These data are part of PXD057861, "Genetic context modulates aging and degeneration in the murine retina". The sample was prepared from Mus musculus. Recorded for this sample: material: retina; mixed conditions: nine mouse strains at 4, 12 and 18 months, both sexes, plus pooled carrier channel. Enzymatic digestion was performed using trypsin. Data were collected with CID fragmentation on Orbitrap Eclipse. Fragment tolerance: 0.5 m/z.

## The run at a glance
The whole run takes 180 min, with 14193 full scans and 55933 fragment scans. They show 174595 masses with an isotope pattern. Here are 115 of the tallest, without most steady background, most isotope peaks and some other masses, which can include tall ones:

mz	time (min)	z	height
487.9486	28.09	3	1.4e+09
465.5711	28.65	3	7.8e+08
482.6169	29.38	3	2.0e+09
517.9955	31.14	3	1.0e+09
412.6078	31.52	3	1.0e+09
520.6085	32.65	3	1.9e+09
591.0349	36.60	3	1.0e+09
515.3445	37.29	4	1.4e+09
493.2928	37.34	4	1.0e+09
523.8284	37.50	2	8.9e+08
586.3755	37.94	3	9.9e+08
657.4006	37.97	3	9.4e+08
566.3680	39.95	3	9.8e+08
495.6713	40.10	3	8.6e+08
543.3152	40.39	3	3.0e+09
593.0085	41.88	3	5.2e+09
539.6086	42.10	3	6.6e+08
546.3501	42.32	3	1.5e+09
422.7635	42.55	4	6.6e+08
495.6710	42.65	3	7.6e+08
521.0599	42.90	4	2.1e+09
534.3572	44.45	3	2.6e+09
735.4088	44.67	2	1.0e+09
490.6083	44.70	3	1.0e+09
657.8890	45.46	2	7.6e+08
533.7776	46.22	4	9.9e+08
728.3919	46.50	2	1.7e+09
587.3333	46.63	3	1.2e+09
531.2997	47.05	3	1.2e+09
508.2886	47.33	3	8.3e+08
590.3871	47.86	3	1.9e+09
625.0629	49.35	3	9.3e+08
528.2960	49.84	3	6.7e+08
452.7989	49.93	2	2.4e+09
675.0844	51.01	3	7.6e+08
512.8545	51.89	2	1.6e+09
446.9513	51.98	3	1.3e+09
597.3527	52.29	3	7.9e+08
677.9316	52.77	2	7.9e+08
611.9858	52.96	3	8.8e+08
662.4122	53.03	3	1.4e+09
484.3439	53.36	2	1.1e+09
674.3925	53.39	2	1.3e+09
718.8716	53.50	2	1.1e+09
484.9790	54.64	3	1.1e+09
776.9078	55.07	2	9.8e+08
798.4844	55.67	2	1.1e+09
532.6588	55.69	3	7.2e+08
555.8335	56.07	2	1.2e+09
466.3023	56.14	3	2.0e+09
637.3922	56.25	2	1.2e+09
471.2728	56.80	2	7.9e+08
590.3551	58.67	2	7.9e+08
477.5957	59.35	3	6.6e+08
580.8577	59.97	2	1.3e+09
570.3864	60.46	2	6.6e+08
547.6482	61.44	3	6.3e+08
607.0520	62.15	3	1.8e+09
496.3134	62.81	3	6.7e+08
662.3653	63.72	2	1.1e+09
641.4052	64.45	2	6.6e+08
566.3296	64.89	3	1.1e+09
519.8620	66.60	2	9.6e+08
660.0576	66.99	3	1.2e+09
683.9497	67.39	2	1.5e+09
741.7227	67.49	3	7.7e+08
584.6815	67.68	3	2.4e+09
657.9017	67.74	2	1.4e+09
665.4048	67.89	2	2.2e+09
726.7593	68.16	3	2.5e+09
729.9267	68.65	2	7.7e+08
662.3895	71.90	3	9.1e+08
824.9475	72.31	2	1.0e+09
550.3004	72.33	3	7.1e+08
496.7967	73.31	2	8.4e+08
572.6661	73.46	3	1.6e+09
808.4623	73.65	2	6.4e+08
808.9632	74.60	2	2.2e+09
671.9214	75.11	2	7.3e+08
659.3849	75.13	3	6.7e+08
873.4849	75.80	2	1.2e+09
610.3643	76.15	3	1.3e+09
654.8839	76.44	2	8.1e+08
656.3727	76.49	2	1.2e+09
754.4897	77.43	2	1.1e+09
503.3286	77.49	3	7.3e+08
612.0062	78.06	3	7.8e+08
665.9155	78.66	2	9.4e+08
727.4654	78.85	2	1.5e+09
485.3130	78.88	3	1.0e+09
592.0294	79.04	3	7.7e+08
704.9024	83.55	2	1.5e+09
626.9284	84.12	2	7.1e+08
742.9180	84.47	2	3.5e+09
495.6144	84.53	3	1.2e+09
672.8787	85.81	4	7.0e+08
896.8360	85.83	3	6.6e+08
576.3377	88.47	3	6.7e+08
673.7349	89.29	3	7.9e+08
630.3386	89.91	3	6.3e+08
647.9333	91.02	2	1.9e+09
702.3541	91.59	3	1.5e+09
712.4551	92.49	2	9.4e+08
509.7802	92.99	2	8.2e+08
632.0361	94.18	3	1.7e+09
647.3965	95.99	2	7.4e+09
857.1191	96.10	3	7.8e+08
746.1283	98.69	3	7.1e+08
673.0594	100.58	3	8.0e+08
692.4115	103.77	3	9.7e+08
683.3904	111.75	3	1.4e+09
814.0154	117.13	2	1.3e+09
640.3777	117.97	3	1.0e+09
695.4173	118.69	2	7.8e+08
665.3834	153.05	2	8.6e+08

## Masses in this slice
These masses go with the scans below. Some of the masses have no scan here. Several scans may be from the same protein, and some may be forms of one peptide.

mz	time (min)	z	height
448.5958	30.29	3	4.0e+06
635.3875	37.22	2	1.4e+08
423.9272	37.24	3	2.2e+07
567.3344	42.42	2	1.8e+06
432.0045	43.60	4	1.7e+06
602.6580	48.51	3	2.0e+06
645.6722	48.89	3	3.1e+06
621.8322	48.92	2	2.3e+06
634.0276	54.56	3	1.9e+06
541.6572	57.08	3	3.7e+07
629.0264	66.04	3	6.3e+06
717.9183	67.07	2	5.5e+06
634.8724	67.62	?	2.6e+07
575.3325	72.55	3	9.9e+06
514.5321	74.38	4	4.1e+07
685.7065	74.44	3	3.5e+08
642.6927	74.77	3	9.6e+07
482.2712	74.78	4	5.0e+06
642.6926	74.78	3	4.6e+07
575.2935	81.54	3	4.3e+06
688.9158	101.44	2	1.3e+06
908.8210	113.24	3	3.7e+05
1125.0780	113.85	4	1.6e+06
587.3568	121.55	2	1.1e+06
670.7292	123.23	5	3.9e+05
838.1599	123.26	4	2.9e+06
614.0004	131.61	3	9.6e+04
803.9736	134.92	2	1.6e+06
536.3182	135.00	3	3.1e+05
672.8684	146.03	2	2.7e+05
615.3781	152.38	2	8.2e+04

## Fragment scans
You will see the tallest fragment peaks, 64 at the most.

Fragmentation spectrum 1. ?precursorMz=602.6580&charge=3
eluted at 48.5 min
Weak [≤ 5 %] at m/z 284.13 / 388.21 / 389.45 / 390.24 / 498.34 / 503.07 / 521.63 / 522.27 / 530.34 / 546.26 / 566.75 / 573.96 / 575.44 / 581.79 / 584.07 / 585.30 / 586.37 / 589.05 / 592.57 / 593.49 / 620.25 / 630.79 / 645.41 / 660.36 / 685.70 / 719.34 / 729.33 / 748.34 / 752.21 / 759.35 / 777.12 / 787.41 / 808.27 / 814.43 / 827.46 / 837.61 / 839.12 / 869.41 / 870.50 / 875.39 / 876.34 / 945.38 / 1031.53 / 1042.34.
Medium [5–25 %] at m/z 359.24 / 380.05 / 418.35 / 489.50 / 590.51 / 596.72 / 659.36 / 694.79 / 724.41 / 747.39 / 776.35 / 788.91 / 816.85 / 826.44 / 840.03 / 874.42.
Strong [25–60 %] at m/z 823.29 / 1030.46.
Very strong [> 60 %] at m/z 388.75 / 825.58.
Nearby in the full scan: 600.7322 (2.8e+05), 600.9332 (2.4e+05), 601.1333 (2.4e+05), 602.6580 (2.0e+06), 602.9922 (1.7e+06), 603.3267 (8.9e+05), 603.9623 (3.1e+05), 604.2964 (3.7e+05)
Fragment ions: y7^2 388.75 | b9 1030.46 | b15^2 816.85 | y15^2 694.79 | b6 747.39 | y7 776.35 | b1 418.35 | b13^2 724.41 | y14^2 659.36 | y3 359.24 | b2 489.50 | b9 isotope 1031.53 | y7-17 759.35 | a1 390.24 | y10^2 530.34 | y13^2 630.79 | b3 546.26 | y11^2 573.96 | b6 isotope 748.34 | y6 719.34
Interpretation: (+304.21)-LAGGGSPADGGFRPSR [0.99]
Protein: NAD kinase 2, mitochondrial (Nadk2, Q8C5H8)

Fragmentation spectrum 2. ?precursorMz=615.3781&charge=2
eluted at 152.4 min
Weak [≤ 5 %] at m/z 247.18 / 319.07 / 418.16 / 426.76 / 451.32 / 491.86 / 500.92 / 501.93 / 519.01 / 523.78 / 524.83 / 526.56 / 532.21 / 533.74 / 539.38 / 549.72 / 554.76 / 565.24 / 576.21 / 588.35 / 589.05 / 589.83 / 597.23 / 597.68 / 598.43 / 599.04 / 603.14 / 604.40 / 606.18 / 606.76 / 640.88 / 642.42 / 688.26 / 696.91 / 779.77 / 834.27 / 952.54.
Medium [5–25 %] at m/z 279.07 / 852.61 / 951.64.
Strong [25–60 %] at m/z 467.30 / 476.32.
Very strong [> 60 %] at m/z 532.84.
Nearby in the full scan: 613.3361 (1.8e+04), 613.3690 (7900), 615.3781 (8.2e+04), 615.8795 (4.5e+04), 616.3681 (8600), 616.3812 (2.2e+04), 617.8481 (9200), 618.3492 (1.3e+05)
Fragment ions: b6 951.64 | y2 279.07 | b5 852.61 | b6 isotope 952.54
Interpretation: (+304.21)-LGIYTVLF [0.60]
Protein: Mitochondrial 2-oxoglutarate/malate carrier protein (Slc25a11, Q9CR62), if the peptide is right

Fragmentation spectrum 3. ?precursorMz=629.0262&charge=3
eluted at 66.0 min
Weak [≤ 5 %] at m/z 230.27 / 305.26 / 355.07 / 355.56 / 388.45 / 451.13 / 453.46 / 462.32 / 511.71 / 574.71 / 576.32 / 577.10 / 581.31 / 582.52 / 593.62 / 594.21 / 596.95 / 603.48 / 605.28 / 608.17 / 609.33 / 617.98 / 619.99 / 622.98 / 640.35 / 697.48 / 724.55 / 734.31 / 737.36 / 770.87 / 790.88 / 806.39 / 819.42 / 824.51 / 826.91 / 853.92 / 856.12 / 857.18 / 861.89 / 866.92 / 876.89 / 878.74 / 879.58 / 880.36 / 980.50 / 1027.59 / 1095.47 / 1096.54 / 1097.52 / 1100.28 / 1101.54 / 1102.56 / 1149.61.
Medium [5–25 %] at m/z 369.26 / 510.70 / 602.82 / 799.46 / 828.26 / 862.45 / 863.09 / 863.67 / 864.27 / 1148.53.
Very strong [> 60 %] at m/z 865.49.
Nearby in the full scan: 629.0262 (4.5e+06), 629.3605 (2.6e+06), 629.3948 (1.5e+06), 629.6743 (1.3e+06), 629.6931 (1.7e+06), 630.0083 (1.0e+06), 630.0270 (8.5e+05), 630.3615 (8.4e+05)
Fragment ions: y7 865.49 | y10 1148.53 | b4^2 510.70 | b1^2 369.26 | b9^2 799.46 | b10^2 856.12 | b7^2 697.48 | b8^2 770.87 | y10 isotope 1149.61 | b5^2 576.32 | b3^2 453.46 | y8 980.50
Interpretation: (+304.21)-K(+304.21)PADMQNFGLR [0.99]
Protein: SWI/SNF complex subunit SMARCC2 (Smarcc2, Q6PDG5)

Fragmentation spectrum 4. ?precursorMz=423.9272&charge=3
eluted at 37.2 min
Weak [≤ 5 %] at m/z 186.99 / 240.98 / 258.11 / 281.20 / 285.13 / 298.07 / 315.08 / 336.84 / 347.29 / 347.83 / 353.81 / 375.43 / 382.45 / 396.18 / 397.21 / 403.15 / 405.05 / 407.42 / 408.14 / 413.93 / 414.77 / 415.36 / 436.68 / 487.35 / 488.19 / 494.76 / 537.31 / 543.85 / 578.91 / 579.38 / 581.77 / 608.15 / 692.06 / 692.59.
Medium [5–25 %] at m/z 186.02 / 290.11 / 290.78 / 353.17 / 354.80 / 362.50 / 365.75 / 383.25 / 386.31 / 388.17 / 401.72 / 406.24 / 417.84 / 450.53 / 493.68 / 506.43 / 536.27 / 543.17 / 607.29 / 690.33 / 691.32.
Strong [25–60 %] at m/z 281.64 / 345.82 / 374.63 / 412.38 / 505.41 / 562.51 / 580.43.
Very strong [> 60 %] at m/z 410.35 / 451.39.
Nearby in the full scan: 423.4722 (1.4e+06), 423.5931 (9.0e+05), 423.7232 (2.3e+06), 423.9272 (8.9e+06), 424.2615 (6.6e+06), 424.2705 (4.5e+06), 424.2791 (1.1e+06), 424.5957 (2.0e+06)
Fragment ions: b6^2 410.35 | y1 451.39 | b2 505.41 | b5^2 374.63 | b3 562.51 | y5^2 383.25 | y4^2 354.80 | b5-18^2 365.75 | b2 isotope 506.43
Interpretation: (+304.21)-LSGEGAK(+304.21) [0.95]
Protein: Mitochondrial 2-oxoglutarate/malate carrier protein (Slc25a11, Q9CR62)

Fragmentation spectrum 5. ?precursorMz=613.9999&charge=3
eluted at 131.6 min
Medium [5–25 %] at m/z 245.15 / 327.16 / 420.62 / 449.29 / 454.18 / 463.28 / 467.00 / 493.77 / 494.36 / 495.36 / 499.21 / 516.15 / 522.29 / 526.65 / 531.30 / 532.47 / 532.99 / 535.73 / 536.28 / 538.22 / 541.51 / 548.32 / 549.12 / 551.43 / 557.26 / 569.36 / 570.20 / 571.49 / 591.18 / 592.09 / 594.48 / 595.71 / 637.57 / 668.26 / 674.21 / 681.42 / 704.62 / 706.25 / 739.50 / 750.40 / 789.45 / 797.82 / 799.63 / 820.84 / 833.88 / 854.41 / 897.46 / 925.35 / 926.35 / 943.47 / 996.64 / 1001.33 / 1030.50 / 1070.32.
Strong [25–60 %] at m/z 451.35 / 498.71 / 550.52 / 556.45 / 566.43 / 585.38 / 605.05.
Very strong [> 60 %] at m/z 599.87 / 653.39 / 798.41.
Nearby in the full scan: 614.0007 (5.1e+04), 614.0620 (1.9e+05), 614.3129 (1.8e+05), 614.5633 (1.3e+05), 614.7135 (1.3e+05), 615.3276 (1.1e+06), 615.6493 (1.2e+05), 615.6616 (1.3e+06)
Fragment ions: y3 653.39 | y12^2 798.41 | b11-18^2 585.38 | y1 451.35 | y2 566.43 | y7^2 550.52 | y13^2 833.88 | y6^2 493.77 | y12-18^2 789.45 | b2 245.15 | b11^2 594.48 | b10-18^2 535.73 | y2-18 548.32 | b8 854.41
Interpretation: (+42.01)-MAPSQLALFSVSDK(+304.21) [0.99]
Protein: Bifunctional purine biosynthesis protein ATIC (Atic, Q9CWJ9)

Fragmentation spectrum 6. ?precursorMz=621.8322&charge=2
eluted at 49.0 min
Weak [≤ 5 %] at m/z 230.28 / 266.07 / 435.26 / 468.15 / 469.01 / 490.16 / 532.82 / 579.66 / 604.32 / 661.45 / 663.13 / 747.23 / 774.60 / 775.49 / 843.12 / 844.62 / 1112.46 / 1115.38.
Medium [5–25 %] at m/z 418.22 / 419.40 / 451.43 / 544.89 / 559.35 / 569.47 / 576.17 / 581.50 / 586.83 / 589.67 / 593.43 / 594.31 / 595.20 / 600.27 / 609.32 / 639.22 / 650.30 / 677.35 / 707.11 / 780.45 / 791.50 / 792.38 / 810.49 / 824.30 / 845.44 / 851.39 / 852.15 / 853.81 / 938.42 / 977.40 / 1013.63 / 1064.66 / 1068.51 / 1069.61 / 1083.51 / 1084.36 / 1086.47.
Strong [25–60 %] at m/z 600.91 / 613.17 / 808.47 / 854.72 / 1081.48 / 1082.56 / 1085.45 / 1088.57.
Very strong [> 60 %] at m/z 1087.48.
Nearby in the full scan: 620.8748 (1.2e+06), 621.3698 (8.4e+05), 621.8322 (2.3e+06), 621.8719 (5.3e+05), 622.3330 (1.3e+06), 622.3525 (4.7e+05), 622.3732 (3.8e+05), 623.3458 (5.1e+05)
Fragment ions: precursor-18^2 613.17 | b5 808.47 | y3-17 418.22 | b7 1068.51 | a5 780.45 | b5-17 791.50 | b7 isotope 1069.61 | y5 639.22 | y7 824.30 | y3 435.26 | b4 661.45 | b2 490.16 | b3 604.32
Interpretation: (+304.21)-NANGFPYR [0.90]
Protein: Microtubule-associated protein 2 (Map2, P20357)

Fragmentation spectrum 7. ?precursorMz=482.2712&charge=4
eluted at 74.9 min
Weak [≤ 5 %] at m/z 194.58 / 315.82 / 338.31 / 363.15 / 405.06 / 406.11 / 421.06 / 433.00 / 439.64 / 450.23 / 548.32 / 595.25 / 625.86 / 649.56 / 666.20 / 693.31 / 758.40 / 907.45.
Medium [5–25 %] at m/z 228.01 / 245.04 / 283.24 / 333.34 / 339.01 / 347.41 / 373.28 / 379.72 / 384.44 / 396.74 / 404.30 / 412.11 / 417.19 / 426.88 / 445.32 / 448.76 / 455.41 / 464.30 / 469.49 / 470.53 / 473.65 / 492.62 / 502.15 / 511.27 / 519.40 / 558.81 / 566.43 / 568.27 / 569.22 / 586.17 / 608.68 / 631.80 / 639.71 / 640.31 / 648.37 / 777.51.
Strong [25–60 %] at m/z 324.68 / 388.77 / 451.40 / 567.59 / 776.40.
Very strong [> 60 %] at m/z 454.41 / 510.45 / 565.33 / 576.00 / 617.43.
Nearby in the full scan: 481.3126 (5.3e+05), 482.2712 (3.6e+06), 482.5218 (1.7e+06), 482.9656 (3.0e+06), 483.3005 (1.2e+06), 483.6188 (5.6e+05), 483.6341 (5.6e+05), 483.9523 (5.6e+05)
Fragment ions: y7^2 576.00 | b5^2 454.41 | y6^2 510.45 | b8^2 617.43 | y2 565.33 | b4^2 388.77 | y1 451.40 | b4 776.40 | b3^2 324.68 | b1 404.30 | y2 isotope 566.43 | b2 519.40 | b3 648.37 | y2^2 283.24 | y3^2 347.41 | b5-18^2 or y5-17^2 445.32 | y8^2 639.71 | b7-18^2 558.81 | b4 isotope 777.51 | y4^2 396.74 | b3 isotope 649.56 | b5 907.45 | y2-17 548.32 | b4-18 758.40
Interpretation: (+304.21)-VDEQMLNVQNK(+304.21) [0.99]
Protein: Tubulin beta-5 chain (Tubb5, P99024) (or a close relative)

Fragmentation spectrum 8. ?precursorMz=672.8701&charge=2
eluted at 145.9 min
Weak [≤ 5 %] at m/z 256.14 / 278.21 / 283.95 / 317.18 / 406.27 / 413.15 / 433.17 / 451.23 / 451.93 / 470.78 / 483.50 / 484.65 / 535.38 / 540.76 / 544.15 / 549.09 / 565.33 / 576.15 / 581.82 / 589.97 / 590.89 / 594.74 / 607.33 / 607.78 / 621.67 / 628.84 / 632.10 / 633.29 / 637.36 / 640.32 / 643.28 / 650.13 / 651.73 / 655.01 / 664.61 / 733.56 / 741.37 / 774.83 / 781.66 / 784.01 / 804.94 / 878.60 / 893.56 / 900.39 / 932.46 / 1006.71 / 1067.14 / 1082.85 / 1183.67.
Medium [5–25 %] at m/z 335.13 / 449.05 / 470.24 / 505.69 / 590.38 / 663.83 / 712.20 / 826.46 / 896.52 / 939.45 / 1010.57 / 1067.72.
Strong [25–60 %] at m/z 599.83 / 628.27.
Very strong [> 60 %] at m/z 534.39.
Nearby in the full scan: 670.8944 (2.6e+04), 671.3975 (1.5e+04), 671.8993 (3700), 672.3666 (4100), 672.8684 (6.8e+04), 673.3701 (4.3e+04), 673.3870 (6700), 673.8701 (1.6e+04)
Fragment ions: b7 1010.57 | b8 1067.72 | precursor-18^2 663.83 | b6 939.45 | b5 826.46 | y4 335.13 | y10 893.56 | y4-18 317.18 | y7 576.15
Interpretation: (+304.21)-FLFGGLAGMGA [0.99]
Protein: Mitochondrial 2-oxoglutarate/malate carrier protein (Slc25a11, Q9CR62)

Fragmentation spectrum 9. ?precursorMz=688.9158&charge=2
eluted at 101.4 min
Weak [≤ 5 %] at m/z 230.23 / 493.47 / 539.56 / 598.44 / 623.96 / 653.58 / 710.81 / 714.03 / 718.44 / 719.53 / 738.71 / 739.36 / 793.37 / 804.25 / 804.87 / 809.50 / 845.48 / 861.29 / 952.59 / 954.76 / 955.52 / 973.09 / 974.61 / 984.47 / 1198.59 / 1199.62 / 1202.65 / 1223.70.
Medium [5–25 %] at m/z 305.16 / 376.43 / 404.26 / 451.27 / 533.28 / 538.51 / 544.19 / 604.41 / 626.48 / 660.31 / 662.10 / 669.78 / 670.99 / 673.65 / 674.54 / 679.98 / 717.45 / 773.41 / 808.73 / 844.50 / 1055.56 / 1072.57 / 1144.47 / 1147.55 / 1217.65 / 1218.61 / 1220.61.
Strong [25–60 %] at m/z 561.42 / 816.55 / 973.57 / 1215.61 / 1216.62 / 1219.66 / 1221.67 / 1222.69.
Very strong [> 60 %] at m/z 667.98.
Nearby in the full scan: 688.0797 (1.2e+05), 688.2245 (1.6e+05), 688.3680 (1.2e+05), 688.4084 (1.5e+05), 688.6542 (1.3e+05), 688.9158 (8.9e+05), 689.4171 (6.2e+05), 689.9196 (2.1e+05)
Fragment ions: y9 973.57 | b5 816.55 | y5 561.42 | y8 844.50 | b1 404.26 | b2 533.28 | b4 717.45 | b3 604.41 | y7 773.41 | a1 376.43 | precursor-18^2 679.98 | y5-17 544.19 | y6 660.31 | y2-17 305.16 | b8 1055.56 | b9 1202.65 | b7 984.47 | y9 isotope 974.61 | y8 isotope 845.48 | y9-18 955.52 | b4 isotope 718.44
Interpretation: (+304.21)-VEALVPAAFR [0.99]
Protein: Lactamase, beta-like 1 (Lactbl1, S4R213)

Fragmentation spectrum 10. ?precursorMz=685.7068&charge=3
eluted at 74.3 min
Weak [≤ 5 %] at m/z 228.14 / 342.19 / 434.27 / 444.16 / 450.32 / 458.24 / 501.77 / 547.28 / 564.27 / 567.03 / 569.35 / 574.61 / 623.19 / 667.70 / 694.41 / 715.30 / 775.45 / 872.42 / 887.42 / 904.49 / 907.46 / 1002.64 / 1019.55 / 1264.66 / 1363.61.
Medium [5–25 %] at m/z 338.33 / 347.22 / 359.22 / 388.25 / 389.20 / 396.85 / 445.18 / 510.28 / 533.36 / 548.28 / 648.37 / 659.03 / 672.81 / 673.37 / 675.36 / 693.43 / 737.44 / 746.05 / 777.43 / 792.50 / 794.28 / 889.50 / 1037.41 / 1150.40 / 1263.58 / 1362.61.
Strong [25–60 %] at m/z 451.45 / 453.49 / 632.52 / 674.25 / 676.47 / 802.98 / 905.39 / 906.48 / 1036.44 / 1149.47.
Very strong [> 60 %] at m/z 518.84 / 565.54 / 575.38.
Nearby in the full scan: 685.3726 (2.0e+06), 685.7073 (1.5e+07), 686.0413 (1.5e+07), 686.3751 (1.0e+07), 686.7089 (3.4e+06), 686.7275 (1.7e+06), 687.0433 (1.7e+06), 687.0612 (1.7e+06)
Compared with scan 7, this peptide measures about 129.04 Da heavier. Recurring here: that scan's y1, y3^2, y4^2 and y6^2. Shifted by that mass: scan 7's b1 to 533.36 (b2 here), b2 to 648.37 (b3 here), b3 to 777.43 (b4 here), b4 to 905.39 (b5 here), b5 to 1036.44 (b6 here).
Fragment ions: b7^2 575.38 | b6^2 518.84 | b5 905.39 | y1 451.45 | b6 1036.44 | b11^2 802.98 | b8^2 632.52 | b7 1149.47 | y5 906.48 | b8 1263.58 | y3 693.43 | y4 792.50 | b9 1362.61 | y6^2 510.28 | b3 648.37 | b4 777.43 | y5-17 889.50 | b9-18^2 672.81 | y3^2 347.22 | y4^2 396.85 | y2-17 548.28 | b7 isotope 1150.40 | b6 isotope 1037.41 | b10^2 746.05 | b2 533.36 | y5 isotope 907.46 | b9 isotope 1363.61 | y6 1019.55 | y3 isotope 694.41 | y4-17 775.45 | y2-18 547.28 | b8 isotope 1264.66 | b5-18 887.42
Interpretation: (+304.21)-EVDEQMLNVQNK(+304.21) [0.99]
Protein: Tubulin beta-5 chain (Tubb5, P99024) (or a close relative)

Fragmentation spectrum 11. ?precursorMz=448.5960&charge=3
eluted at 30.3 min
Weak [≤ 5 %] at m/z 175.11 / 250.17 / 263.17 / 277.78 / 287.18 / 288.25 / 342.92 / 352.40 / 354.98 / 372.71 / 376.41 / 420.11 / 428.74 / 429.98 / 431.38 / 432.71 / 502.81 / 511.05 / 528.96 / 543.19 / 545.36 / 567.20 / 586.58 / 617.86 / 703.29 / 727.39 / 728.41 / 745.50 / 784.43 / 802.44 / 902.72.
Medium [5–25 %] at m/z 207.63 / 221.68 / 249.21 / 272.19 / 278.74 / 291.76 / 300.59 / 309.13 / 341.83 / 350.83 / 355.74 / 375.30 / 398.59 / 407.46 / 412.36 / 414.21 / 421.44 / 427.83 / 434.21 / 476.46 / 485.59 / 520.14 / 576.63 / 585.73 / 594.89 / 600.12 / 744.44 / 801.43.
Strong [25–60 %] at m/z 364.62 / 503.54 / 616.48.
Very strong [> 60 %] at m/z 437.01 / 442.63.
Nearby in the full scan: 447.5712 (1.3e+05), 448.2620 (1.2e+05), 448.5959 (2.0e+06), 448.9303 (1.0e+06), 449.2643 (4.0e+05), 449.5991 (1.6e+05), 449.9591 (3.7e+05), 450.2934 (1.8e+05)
Fragment ions: no ion series assigned
Interpretation: unidentified

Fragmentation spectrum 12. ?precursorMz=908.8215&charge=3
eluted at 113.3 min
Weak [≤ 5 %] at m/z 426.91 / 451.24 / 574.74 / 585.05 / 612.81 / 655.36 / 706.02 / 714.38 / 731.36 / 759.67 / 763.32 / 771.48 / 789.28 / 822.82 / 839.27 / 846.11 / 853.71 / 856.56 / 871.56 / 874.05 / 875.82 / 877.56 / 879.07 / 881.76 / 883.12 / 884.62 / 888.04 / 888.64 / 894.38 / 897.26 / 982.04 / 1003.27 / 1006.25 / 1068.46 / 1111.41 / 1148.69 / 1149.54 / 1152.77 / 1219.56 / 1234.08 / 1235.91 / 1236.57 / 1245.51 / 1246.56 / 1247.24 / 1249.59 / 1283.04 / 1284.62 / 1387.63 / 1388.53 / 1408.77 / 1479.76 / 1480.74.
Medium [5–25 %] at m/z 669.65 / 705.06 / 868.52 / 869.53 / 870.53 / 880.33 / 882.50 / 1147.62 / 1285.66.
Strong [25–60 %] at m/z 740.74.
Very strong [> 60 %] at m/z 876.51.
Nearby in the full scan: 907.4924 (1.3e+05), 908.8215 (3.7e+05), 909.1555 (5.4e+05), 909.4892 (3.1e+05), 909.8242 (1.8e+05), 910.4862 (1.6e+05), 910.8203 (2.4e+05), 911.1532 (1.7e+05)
Fragment ions: precursor-98^3 876.51 | b8^2 740.74 | b11-98^2 880.33 | y8 868.52 | b7^2 705.06 | b6^2 669.65 | y8 isotope 869.53 | y11-98 1147.62 | b8 1479.76 | y11 1245.51 | b2^2 426.91 | b16-18^2 1152.77 | b8 isotope 1480.74 | y17-98^2 888.04 | y6 714.38
Interpretation: (+304.21)-K(+304.21)DEWGLAAPIS(+79.97)PGPLTPMR [0.98]
Protein: Microtubule-associated protein 2 (Map2, P20357)

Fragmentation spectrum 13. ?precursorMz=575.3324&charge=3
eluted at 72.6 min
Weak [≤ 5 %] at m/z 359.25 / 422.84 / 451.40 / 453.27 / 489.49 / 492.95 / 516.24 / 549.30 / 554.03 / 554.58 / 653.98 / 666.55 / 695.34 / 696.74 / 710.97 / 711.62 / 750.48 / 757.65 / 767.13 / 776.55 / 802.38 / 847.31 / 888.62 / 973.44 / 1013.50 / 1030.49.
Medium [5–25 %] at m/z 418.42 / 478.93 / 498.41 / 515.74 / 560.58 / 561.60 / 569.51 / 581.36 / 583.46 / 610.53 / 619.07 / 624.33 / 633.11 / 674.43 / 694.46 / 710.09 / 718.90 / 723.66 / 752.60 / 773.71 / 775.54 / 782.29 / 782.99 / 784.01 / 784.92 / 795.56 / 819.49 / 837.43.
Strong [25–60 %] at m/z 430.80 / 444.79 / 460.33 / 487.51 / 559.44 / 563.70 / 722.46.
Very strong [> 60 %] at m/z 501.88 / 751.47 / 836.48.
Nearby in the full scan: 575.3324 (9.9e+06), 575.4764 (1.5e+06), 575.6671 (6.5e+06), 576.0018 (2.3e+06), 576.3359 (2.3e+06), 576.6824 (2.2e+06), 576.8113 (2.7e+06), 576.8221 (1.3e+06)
Fragment ions: b6^2 501.88 | y7 836.48 | b4 751.47 | b5^2 444.79 | y6 722.46 | y8^2 487.51 | y5 559.44 | y4 460.33 | b3 694.46 | b8^2 633.11 | b10-18^2 710.09 | y7 isotope 837.43 | precursor-18^3 569.51 | b4 isotope 752.60 | b10^2 718.90 | y5 isotope 560.58 | y6 isotope 723.66 | y9^2 515.74 | b7^2 583.46 | b2 581.36 | y7-17 819.49 | b11^2 775.54 | y9 1030.49 | a3 666.55 | b5 888.62 | y3 359.25 | y11^2 653.98 | y9-17 1013.50 | b3 isotope 695.34
Interpretation: (+304.21)-LYLGHNYVTAIR [0.99]
Protein: Serotransferrin (Tf, Q921I1)

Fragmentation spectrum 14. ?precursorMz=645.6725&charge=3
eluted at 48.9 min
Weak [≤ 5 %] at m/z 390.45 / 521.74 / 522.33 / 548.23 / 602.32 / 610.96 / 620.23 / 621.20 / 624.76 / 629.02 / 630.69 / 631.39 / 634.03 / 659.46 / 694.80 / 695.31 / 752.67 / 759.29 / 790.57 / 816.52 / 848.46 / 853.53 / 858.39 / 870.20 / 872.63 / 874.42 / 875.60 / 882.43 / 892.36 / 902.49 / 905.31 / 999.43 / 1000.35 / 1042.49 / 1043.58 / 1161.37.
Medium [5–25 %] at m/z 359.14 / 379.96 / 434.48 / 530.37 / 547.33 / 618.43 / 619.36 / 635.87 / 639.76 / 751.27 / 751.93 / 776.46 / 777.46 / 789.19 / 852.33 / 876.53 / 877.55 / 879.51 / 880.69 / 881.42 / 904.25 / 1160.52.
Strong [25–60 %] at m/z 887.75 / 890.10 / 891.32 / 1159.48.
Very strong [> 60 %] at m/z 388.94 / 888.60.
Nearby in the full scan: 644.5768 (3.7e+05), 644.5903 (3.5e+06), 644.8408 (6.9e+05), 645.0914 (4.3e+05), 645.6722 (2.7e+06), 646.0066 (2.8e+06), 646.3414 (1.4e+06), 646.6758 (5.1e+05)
Compared with scan 1, the neutral mass is about 129.04 Da heavier. Recurring here: scan 1's y3, y7, y7^2, y10^2, y14^2 and y15^2. Shifted by that mass, divided by the ion's charge: scan 1's b1 to 547.33 (b2 here), b2 to 618.43 (b3 here), b6 to 876.53 (b7 here), b9 to 1159.48 (b10 here), b13^2 to 789.19 (b14^2 here).
Fragment ions: y7^2 388.94 | b10 1159.48 | b14^2 789.19 | b10 isotope 1160.52 | b16^2 881.42 | y7 776.46 | y3 359.14 | b7 876.53 | y10^2 530.37 | y7 isotope 777.46 | b3 618.43 | b7 isotope 877.55 | b2 547.33 | y15^2 694.80 | y12^2 602.32 | y14^2 659.46 | b2 isotope 548.23
Interpretation: (+304.21)-ELAGGGSPADGGFRPSR [0.99]
Protein: NAD kinase 2, mitochondrial (Nadk2, Q8C5H8)

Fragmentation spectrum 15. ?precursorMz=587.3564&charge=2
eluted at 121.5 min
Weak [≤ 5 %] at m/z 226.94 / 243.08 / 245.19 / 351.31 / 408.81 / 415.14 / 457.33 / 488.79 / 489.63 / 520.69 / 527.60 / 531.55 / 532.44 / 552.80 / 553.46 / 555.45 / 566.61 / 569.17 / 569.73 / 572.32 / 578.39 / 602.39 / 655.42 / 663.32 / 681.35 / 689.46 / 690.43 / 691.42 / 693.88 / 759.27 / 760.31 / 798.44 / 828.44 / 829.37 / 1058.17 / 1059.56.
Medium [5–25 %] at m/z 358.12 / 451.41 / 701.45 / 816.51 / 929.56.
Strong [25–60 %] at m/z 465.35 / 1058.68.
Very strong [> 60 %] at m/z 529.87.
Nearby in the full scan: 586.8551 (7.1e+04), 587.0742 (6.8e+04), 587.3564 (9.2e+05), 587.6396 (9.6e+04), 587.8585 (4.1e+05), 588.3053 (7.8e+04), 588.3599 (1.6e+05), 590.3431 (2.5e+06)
Fragment ions: b7 1058.68 | b6 929.56 | b5 816.51 | b4 701.45 | y3 358.12 | b3 602.39 | b7 isotope 1059.56
Interpretation: (+304.21)-AILVDLEP [0.99]
Protein: Tubulin beta-5 chain (Tubb5, P99024) (or a close relative)

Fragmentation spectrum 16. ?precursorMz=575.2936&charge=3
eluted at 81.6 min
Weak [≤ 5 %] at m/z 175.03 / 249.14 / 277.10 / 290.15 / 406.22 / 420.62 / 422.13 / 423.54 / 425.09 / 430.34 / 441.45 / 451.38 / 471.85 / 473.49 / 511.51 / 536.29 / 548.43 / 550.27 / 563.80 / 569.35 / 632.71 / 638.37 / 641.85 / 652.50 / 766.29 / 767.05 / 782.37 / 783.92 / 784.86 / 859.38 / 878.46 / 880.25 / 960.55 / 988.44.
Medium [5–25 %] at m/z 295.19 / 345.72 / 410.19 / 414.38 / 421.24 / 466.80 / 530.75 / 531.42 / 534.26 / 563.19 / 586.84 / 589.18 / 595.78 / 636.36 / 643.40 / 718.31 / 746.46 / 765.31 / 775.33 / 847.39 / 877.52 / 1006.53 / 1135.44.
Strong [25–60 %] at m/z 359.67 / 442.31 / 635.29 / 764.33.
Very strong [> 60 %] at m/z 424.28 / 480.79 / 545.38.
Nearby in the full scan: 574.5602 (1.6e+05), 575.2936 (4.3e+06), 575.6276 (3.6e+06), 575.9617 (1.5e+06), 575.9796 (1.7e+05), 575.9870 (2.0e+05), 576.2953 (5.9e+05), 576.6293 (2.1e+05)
Fragment ions: b4^2 424.28 | b6^2 545.38 | b5^2 480.79 | y6 764.33 | y5 635.29 | b3^2 359.67 | b1 442.31 | b7-18^2 586.84 | y3 421.24 | y4 534.26 | y8 1006.53 | y7 877.52 | b7^2 595.78 | b8-18^2 643.40 | y5 isotope 636.36 | b2 589.18 | b4 847.39 | b3 718.31 | y6 isotope 765.31 | b10^2 775.33 | a1 414.38 | b2^2 295.19 | y9 1135.44 | y2 290.15 | y10^2 641.85 | y7 isotope 878.46 | b5 960.55 | y1 175.03 | y3 isotope 422.13
Interpretation: (+304.21)-HFEELETIMDR [0.99]
Protein: SWI/SNF complex subunit SMARCC2 (Smarcc2, Q6PDG5) (or a close relative)

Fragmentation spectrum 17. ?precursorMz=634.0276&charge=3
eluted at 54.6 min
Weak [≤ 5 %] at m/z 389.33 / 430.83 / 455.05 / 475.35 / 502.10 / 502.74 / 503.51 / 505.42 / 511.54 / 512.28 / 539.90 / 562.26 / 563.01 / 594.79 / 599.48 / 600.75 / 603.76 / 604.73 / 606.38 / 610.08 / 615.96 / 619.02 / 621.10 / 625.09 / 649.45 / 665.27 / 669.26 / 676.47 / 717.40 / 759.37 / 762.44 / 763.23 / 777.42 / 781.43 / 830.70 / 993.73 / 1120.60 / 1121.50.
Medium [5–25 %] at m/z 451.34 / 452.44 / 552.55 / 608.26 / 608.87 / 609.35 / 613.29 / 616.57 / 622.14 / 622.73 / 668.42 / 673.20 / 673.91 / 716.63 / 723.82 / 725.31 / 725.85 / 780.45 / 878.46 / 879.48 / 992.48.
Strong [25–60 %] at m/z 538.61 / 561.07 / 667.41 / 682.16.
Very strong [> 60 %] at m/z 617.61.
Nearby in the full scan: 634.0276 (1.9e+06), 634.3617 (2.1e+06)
Fragment ions: b9^2 617.61 | b8^2 561.07 | b10^2 682.16 | y3 667.41 | y1 451.34 | b11^2 725.85 | y4 780.45 | y3 isotope 668.42 | b9-18^2 608.26 | b11-18^2 716.63 | b6 878.46 | y1 isotope 452.44 | b7 992.48 | y4 isotope 781.43 | b2 475.35 | b5 777.42 | b8 1120.60 | b4 676.47 | b8 isotope 1121.50 | y4-18 762.44
Interpretation: (+304.21)-AVSNTTNQLESK(+304.21) [0.99]
Protein: Kinectin (Ktn1, Q61595)

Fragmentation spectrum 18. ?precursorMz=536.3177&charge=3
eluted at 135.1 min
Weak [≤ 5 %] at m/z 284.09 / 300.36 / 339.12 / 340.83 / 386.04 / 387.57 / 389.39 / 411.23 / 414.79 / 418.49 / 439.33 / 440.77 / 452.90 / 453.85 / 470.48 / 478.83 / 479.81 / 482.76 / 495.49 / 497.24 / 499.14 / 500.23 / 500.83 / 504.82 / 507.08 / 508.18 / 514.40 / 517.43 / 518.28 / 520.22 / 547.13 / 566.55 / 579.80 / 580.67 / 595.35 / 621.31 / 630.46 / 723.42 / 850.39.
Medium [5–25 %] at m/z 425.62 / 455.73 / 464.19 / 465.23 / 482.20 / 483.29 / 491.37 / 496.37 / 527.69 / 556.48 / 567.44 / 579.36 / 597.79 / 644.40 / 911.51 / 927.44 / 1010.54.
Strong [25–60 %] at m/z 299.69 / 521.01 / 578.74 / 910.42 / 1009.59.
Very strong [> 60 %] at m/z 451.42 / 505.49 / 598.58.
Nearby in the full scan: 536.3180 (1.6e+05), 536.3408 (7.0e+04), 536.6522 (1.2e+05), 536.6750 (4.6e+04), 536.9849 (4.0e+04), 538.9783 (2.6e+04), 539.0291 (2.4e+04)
Fragment ions: b6^2 505.49 | y2 598.58 | y1 451.42 | y7^2 or b7^2 578.74 | y2^2 299.69 | b6 1009.59 | y6^2 521.01 | b2 567.44 | y5^2 464.19 | b6-18^2 496.37 | b6 isotope 1010.54
Interpretation: (+304.21)-FDIIDTFK(+304.21) [0.85]
Protein: Leucine-rich repeat and IQ domain-containing protein 4 (Lrriq4, A6H6A4)

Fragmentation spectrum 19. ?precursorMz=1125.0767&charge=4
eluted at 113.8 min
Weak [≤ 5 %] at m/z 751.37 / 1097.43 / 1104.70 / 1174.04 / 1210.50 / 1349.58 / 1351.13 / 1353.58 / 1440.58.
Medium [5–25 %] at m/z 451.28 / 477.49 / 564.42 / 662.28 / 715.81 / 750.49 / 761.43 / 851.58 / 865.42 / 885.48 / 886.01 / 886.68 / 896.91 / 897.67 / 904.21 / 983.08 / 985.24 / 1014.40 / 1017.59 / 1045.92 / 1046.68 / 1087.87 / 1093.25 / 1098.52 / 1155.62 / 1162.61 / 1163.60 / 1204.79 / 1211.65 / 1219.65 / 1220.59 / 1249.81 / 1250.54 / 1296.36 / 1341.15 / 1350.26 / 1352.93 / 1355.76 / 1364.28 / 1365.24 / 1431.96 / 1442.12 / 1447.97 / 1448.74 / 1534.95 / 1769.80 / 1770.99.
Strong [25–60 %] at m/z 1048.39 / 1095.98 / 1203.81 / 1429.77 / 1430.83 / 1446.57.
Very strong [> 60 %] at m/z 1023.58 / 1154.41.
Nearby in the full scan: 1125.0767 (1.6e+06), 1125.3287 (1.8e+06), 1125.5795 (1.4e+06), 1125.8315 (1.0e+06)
Fragment ions: b25^3 1023.58 | b18^2 1154.41 | y17^2 1095.98 | b19^2 1203.81 | y10 1429.77 | y10 isotope 1430.83 | b16^2 or y6-17 1048.39 | b25^2 1534.95 | y3 750.49 | b21^2 1296.36 | y33^3 1341.15 | y7 1162.61 | b13^2 896.91 | y13^2 885.48 | y8 1219.65 | y8 isotope 1220.59 | b22-18^2 1355.76 | b15^2 983.08 | y1 451.28 | y4 865.42 | y2 564.42 | b2 477.49 | y13 isotope 1770.99 | y13 1769.80 | b24^3 985.24 | y16^2 1045.92 | b5 851.58 | y7 isotope 1163.60 | b6 1014.40 | y3 isotope 751.37 | b30^3 1174.04 | b8 1210.50
Interpretation: (+304.21)-ATPYNYPVPVRDDGN(+0.98)MPDVPSHPQDPLGPSLDWLK(+304.21) [0.75]
Protein: NADH dehydrogenase [ubiquinone] 1 alpha subcomplex subunit 3 (Ndufa3, Q9CQ91), if the peptide is right

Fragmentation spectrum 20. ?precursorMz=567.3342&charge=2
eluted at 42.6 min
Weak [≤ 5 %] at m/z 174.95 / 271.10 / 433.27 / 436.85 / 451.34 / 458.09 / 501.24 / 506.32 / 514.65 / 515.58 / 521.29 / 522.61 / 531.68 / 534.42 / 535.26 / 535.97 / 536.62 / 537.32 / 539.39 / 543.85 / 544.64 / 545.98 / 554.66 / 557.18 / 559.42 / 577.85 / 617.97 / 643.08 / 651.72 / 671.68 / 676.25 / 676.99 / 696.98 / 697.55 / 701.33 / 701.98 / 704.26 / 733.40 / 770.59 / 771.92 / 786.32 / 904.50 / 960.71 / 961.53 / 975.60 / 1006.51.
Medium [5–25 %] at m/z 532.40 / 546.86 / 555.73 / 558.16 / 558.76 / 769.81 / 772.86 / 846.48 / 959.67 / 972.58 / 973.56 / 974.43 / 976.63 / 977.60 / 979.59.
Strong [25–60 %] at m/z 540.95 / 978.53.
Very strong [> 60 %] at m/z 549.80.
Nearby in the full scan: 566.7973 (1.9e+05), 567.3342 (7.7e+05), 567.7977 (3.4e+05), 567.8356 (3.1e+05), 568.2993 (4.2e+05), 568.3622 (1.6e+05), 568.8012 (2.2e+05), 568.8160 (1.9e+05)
Fragment ions: b6 959.67 | b5 846.48 | b4 733.40 | b6 isotope 960.71 | b1 433.27 | a2 534.42 | b3 676.25
Interpretation: (+304.21)-QENGILR [0.90]
Protein: Kinectin (Ktn1, Q61595) (or a close relative)

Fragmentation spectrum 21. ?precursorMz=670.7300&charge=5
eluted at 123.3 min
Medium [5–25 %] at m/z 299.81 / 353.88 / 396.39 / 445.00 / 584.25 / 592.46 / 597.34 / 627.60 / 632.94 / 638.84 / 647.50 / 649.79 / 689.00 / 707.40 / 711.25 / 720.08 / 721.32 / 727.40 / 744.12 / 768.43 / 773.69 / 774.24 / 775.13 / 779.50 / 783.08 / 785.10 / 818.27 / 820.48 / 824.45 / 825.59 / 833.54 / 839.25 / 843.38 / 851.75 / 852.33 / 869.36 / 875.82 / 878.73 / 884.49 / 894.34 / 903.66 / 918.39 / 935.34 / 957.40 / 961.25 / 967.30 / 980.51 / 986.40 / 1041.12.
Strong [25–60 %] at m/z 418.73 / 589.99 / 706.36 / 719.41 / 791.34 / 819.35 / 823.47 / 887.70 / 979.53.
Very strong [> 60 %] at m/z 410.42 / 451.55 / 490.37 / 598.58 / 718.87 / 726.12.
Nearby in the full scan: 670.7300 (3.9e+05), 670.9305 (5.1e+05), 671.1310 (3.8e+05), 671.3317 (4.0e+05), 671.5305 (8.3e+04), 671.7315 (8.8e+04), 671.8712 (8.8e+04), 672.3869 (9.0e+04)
Fragment ions: y1 451.55 | b4^2 410.42 | y2 598.58 | y10^2 718.87 | b3 706.36 | b4 819.35 | b5 979.53 | y11^2 783.08 | b4 isotope 820.48 | y2^2 299.81 | b3 isotope 707.40 | b13-18^2 884.49 | b5 isotope 980.51 | y12^2 833.54 | b14^2 957.40
Interpretation: (+304.21)-LC(+57.02)QLC(+57.02)PGC(+57.02)GC(+57.02)SSTQPFFGYVGAFK(+304.21) [0.90]
Protein: Serotransferrin (Tf, Q921I1)

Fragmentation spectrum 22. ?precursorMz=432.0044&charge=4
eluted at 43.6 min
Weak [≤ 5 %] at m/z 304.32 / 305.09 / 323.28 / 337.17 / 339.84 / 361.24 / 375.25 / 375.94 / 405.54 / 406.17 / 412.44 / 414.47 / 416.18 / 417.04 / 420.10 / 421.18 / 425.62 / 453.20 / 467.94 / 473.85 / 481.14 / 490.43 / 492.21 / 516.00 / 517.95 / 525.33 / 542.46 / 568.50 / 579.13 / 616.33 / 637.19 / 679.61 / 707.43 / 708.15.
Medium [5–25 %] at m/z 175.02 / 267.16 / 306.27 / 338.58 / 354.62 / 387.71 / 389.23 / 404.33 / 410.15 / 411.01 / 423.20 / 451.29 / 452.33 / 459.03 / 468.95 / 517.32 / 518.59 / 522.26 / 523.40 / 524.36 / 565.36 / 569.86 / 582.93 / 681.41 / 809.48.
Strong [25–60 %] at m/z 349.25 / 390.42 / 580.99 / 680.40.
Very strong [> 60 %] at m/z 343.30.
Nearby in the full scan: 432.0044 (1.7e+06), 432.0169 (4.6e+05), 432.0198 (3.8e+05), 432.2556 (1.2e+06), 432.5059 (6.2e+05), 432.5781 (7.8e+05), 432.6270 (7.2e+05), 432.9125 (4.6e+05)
Fragment ions: y6^3 349.25 | y4^2 390.42 | b3 680.40 | y7^2 580.99 | y5^2 459.03 | y5^3 306.27 | y6^2 523.40 | b1 452.33 | y7^3 387.71 | b3 isotope 681.41 | b4 809.48 | b2 565.36 | y1 175.02 | b1 isotope 453.20
Interpretation: (+304.21)-FIDEHATK(+304.21)R [0.99]
Protein: Protein disulfide-isomerase A4 (Pdia4, P08003)

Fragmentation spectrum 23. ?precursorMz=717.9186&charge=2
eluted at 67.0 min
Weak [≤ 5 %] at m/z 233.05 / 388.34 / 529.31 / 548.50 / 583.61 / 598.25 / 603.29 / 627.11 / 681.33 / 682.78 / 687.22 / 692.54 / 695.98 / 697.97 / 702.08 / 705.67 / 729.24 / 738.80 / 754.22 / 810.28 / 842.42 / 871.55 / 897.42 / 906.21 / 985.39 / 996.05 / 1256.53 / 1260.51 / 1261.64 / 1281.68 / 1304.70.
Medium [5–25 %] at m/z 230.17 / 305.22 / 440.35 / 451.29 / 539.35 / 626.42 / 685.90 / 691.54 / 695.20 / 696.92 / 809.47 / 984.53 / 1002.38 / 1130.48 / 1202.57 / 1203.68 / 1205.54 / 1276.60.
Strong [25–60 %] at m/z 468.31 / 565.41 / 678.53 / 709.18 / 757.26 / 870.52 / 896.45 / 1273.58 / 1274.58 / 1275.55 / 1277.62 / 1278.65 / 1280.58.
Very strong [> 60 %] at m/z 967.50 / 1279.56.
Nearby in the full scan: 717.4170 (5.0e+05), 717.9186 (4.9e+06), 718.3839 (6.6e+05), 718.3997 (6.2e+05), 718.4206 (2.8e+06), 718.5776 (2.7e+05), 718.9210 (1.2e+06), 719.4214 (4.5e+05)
Fragment ions: y6 967.50 | precursor-18^2 709.18 | b1 468.31 | b5 870.52 | y2 565.41 | y5 896.45 | b4 757.26 | y3 678.53 | b2 539.35 | b6 984.53 | y4 809.47 | b3 626.42 | y1 451.29 | a1 440.35 | b6 isotope 985.39 | b5 isotope 871.55 | y4 isotope 810.28 | y5 isotope 897.42
Interpretation: (+304.21)-YASMINK(+304.21) [0.99]
Protein: NADH dehydrogenase [ubiquinone] 1 alpha subcomplex subunit 3 (Ndufa3, Q9CQ91)

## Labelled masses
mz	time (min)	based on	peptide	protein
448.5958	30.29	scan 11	unknown	-
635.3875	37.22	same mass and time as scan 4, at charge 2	(+304.21)-LSGEGAK(+304.21)	Slc25a11
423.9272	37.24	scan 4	(+304.21)-LSGEGAK(+304.21)	Slc25a11
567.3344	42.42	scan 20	(+304.21)-QENGILR	Ktn1 (or a close relative)
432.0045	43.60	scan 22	(+304.21)-FIDEHATK(+304.21)R	Pdia4
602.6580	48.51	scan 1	(+304.21)-LAGGGSPADGGFRPSR	Nadk2
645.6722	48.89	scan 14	(+304.21)-ELAGGGSPADGGFRPSR	Nadk2
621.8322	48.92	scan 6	(+304.21)-NANGFPYR	Map2
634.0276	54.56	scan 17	(+304.21)-AVSNTTNQLESK(+304.21)	Ktn1
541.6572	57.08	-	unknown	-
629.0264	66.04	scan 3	(+304.21)-K(+304.21)PADMQNFGLR	Smarcc2
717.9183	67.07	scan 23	(+304.21)-YASMINK(+304.21)	Ndufa3
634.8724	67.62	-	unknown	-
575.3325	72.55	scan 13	(+304.21)-LYLGHNYVTAIR	Tf
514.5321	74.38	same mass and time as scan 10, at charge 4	(+304.21)-EVDEQMLNVQNK(+304.21)	Tubb5 (or a close relative)
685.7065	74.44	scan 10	(+304.21)-EVDEQMLNVQNK(+304.21)	Tubb5 (or a close relative)
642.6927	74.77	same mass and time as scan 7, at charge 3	(+304.21)-VDEQMLNVQNK(+304.21)	Tubb5 (or a close relative)
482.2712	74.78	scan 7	(+304.21)-VDEQMLNVQNK(+304.21)	Tubb5 (or a close relative)
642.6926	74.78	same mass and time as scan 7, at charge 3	(+304.21)-VDEQMLNVQNK(+304.21)	Tubb5 (or a close relative)
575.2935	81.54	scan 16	(+304.21)-HFEELETIMDR	Smarcc2 (or a close relative)
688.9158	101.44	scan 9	(+304.21)-VEALVPAAFR	Lactbl1
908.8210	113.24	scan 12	(+304.21)-K(+304.21)DEWGLAAPIS(+79.97)PGPLTPMR	Map2
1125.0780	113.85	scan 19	(+304.21)-ATPYNYPVPVRDDGN(+0.98)MPDVPSHPQDPLGPSLDWLK(+304.21) (uncertain)	Ndufa3, if the peptide is right
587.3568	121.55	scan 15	(+304.21)-AILVDLEP	Tubb5 (or a close relative)
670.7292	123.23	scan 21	(+304.21)-LC(+57.02)QLC(+57.02)PGC(+57.02)GC(+57.02)SSTQPFFGYVGAFK(+304.21)	Tf
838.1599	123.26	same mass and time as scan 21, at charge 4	(+304.21)-LC(+57.02)QLC(+57.02)PGC(+57.02)GC(+57.02)SSTQPFFGYVGAFK(+304.21)	Tf
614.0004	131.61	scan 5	(+42.01)-MAPSQLALFSVSDK(+304.21)	Atic
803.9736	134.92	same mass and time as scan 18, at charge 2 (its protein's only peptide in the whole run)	(+304.21)-FDIIDTFK(+304.21)	Lrriq4 (rests on one peptide)
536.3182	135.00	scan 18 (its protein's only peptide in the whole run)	(+304.21)-FDIIDTFK(+304.21)	Lrriq4 (rests on one peptide)
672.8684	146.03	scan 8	(+304.21)-FLFGGLAGMGA	Slc25a11
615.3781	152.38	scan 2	(+304.21)-LGIYTVLF (uncertain)	Slc25a11, if the peptide is right

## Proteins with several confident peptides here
- Scans 1 and 14: 2 peptides of NAD kinase 2, mitochondrial (Nadk2, Q8C5H8). These scans cover residues 42-58 of its 452 residues.
- Scans 3 and 16: 2 peptides of SWI/SNF complex subunit SMARCC2 (Smarcc2, Q6PDG5). These scans cover residues 568-578 and 905-915 of its 1213 residues. 1 of the peptides could also come from a close relative.
- Scans 4 and 8: 2 peptides of Mitochondrial 2-oxoglutarate/malate carrier protein (Slc25a11, Q9CR62). These scans cover residues 25-35 and 51-57 of its 314 residues. Scan 2 may belong here too.
- Scans 6 and 12: 2 peptides of Microtubule-associated protein 2 (Map2, P20357). These scans cover residues 44-51 and 273-291 of its 1828 residues.
- Scans 7, 10 and 15: 3 peptides of Tubulin beta-5 chain (Tubb5, P99024). These scans cover residues 63-70 and 325-336 of its 444 residues. Each could also come from a close relative.
- Scans 13 and 21: 2 peptides of Serotransferrin (Tf, Q921I1). These scans cover residues 189-212 and 332-343 of its 697 residues.
- Scans 17 and 20: 2 peptides of Kinectin (Ktn1, Q61595). These scans cover residues 427-433 and 435-446 of its 1327 residues. 1 of the peptides could also come from a close relative.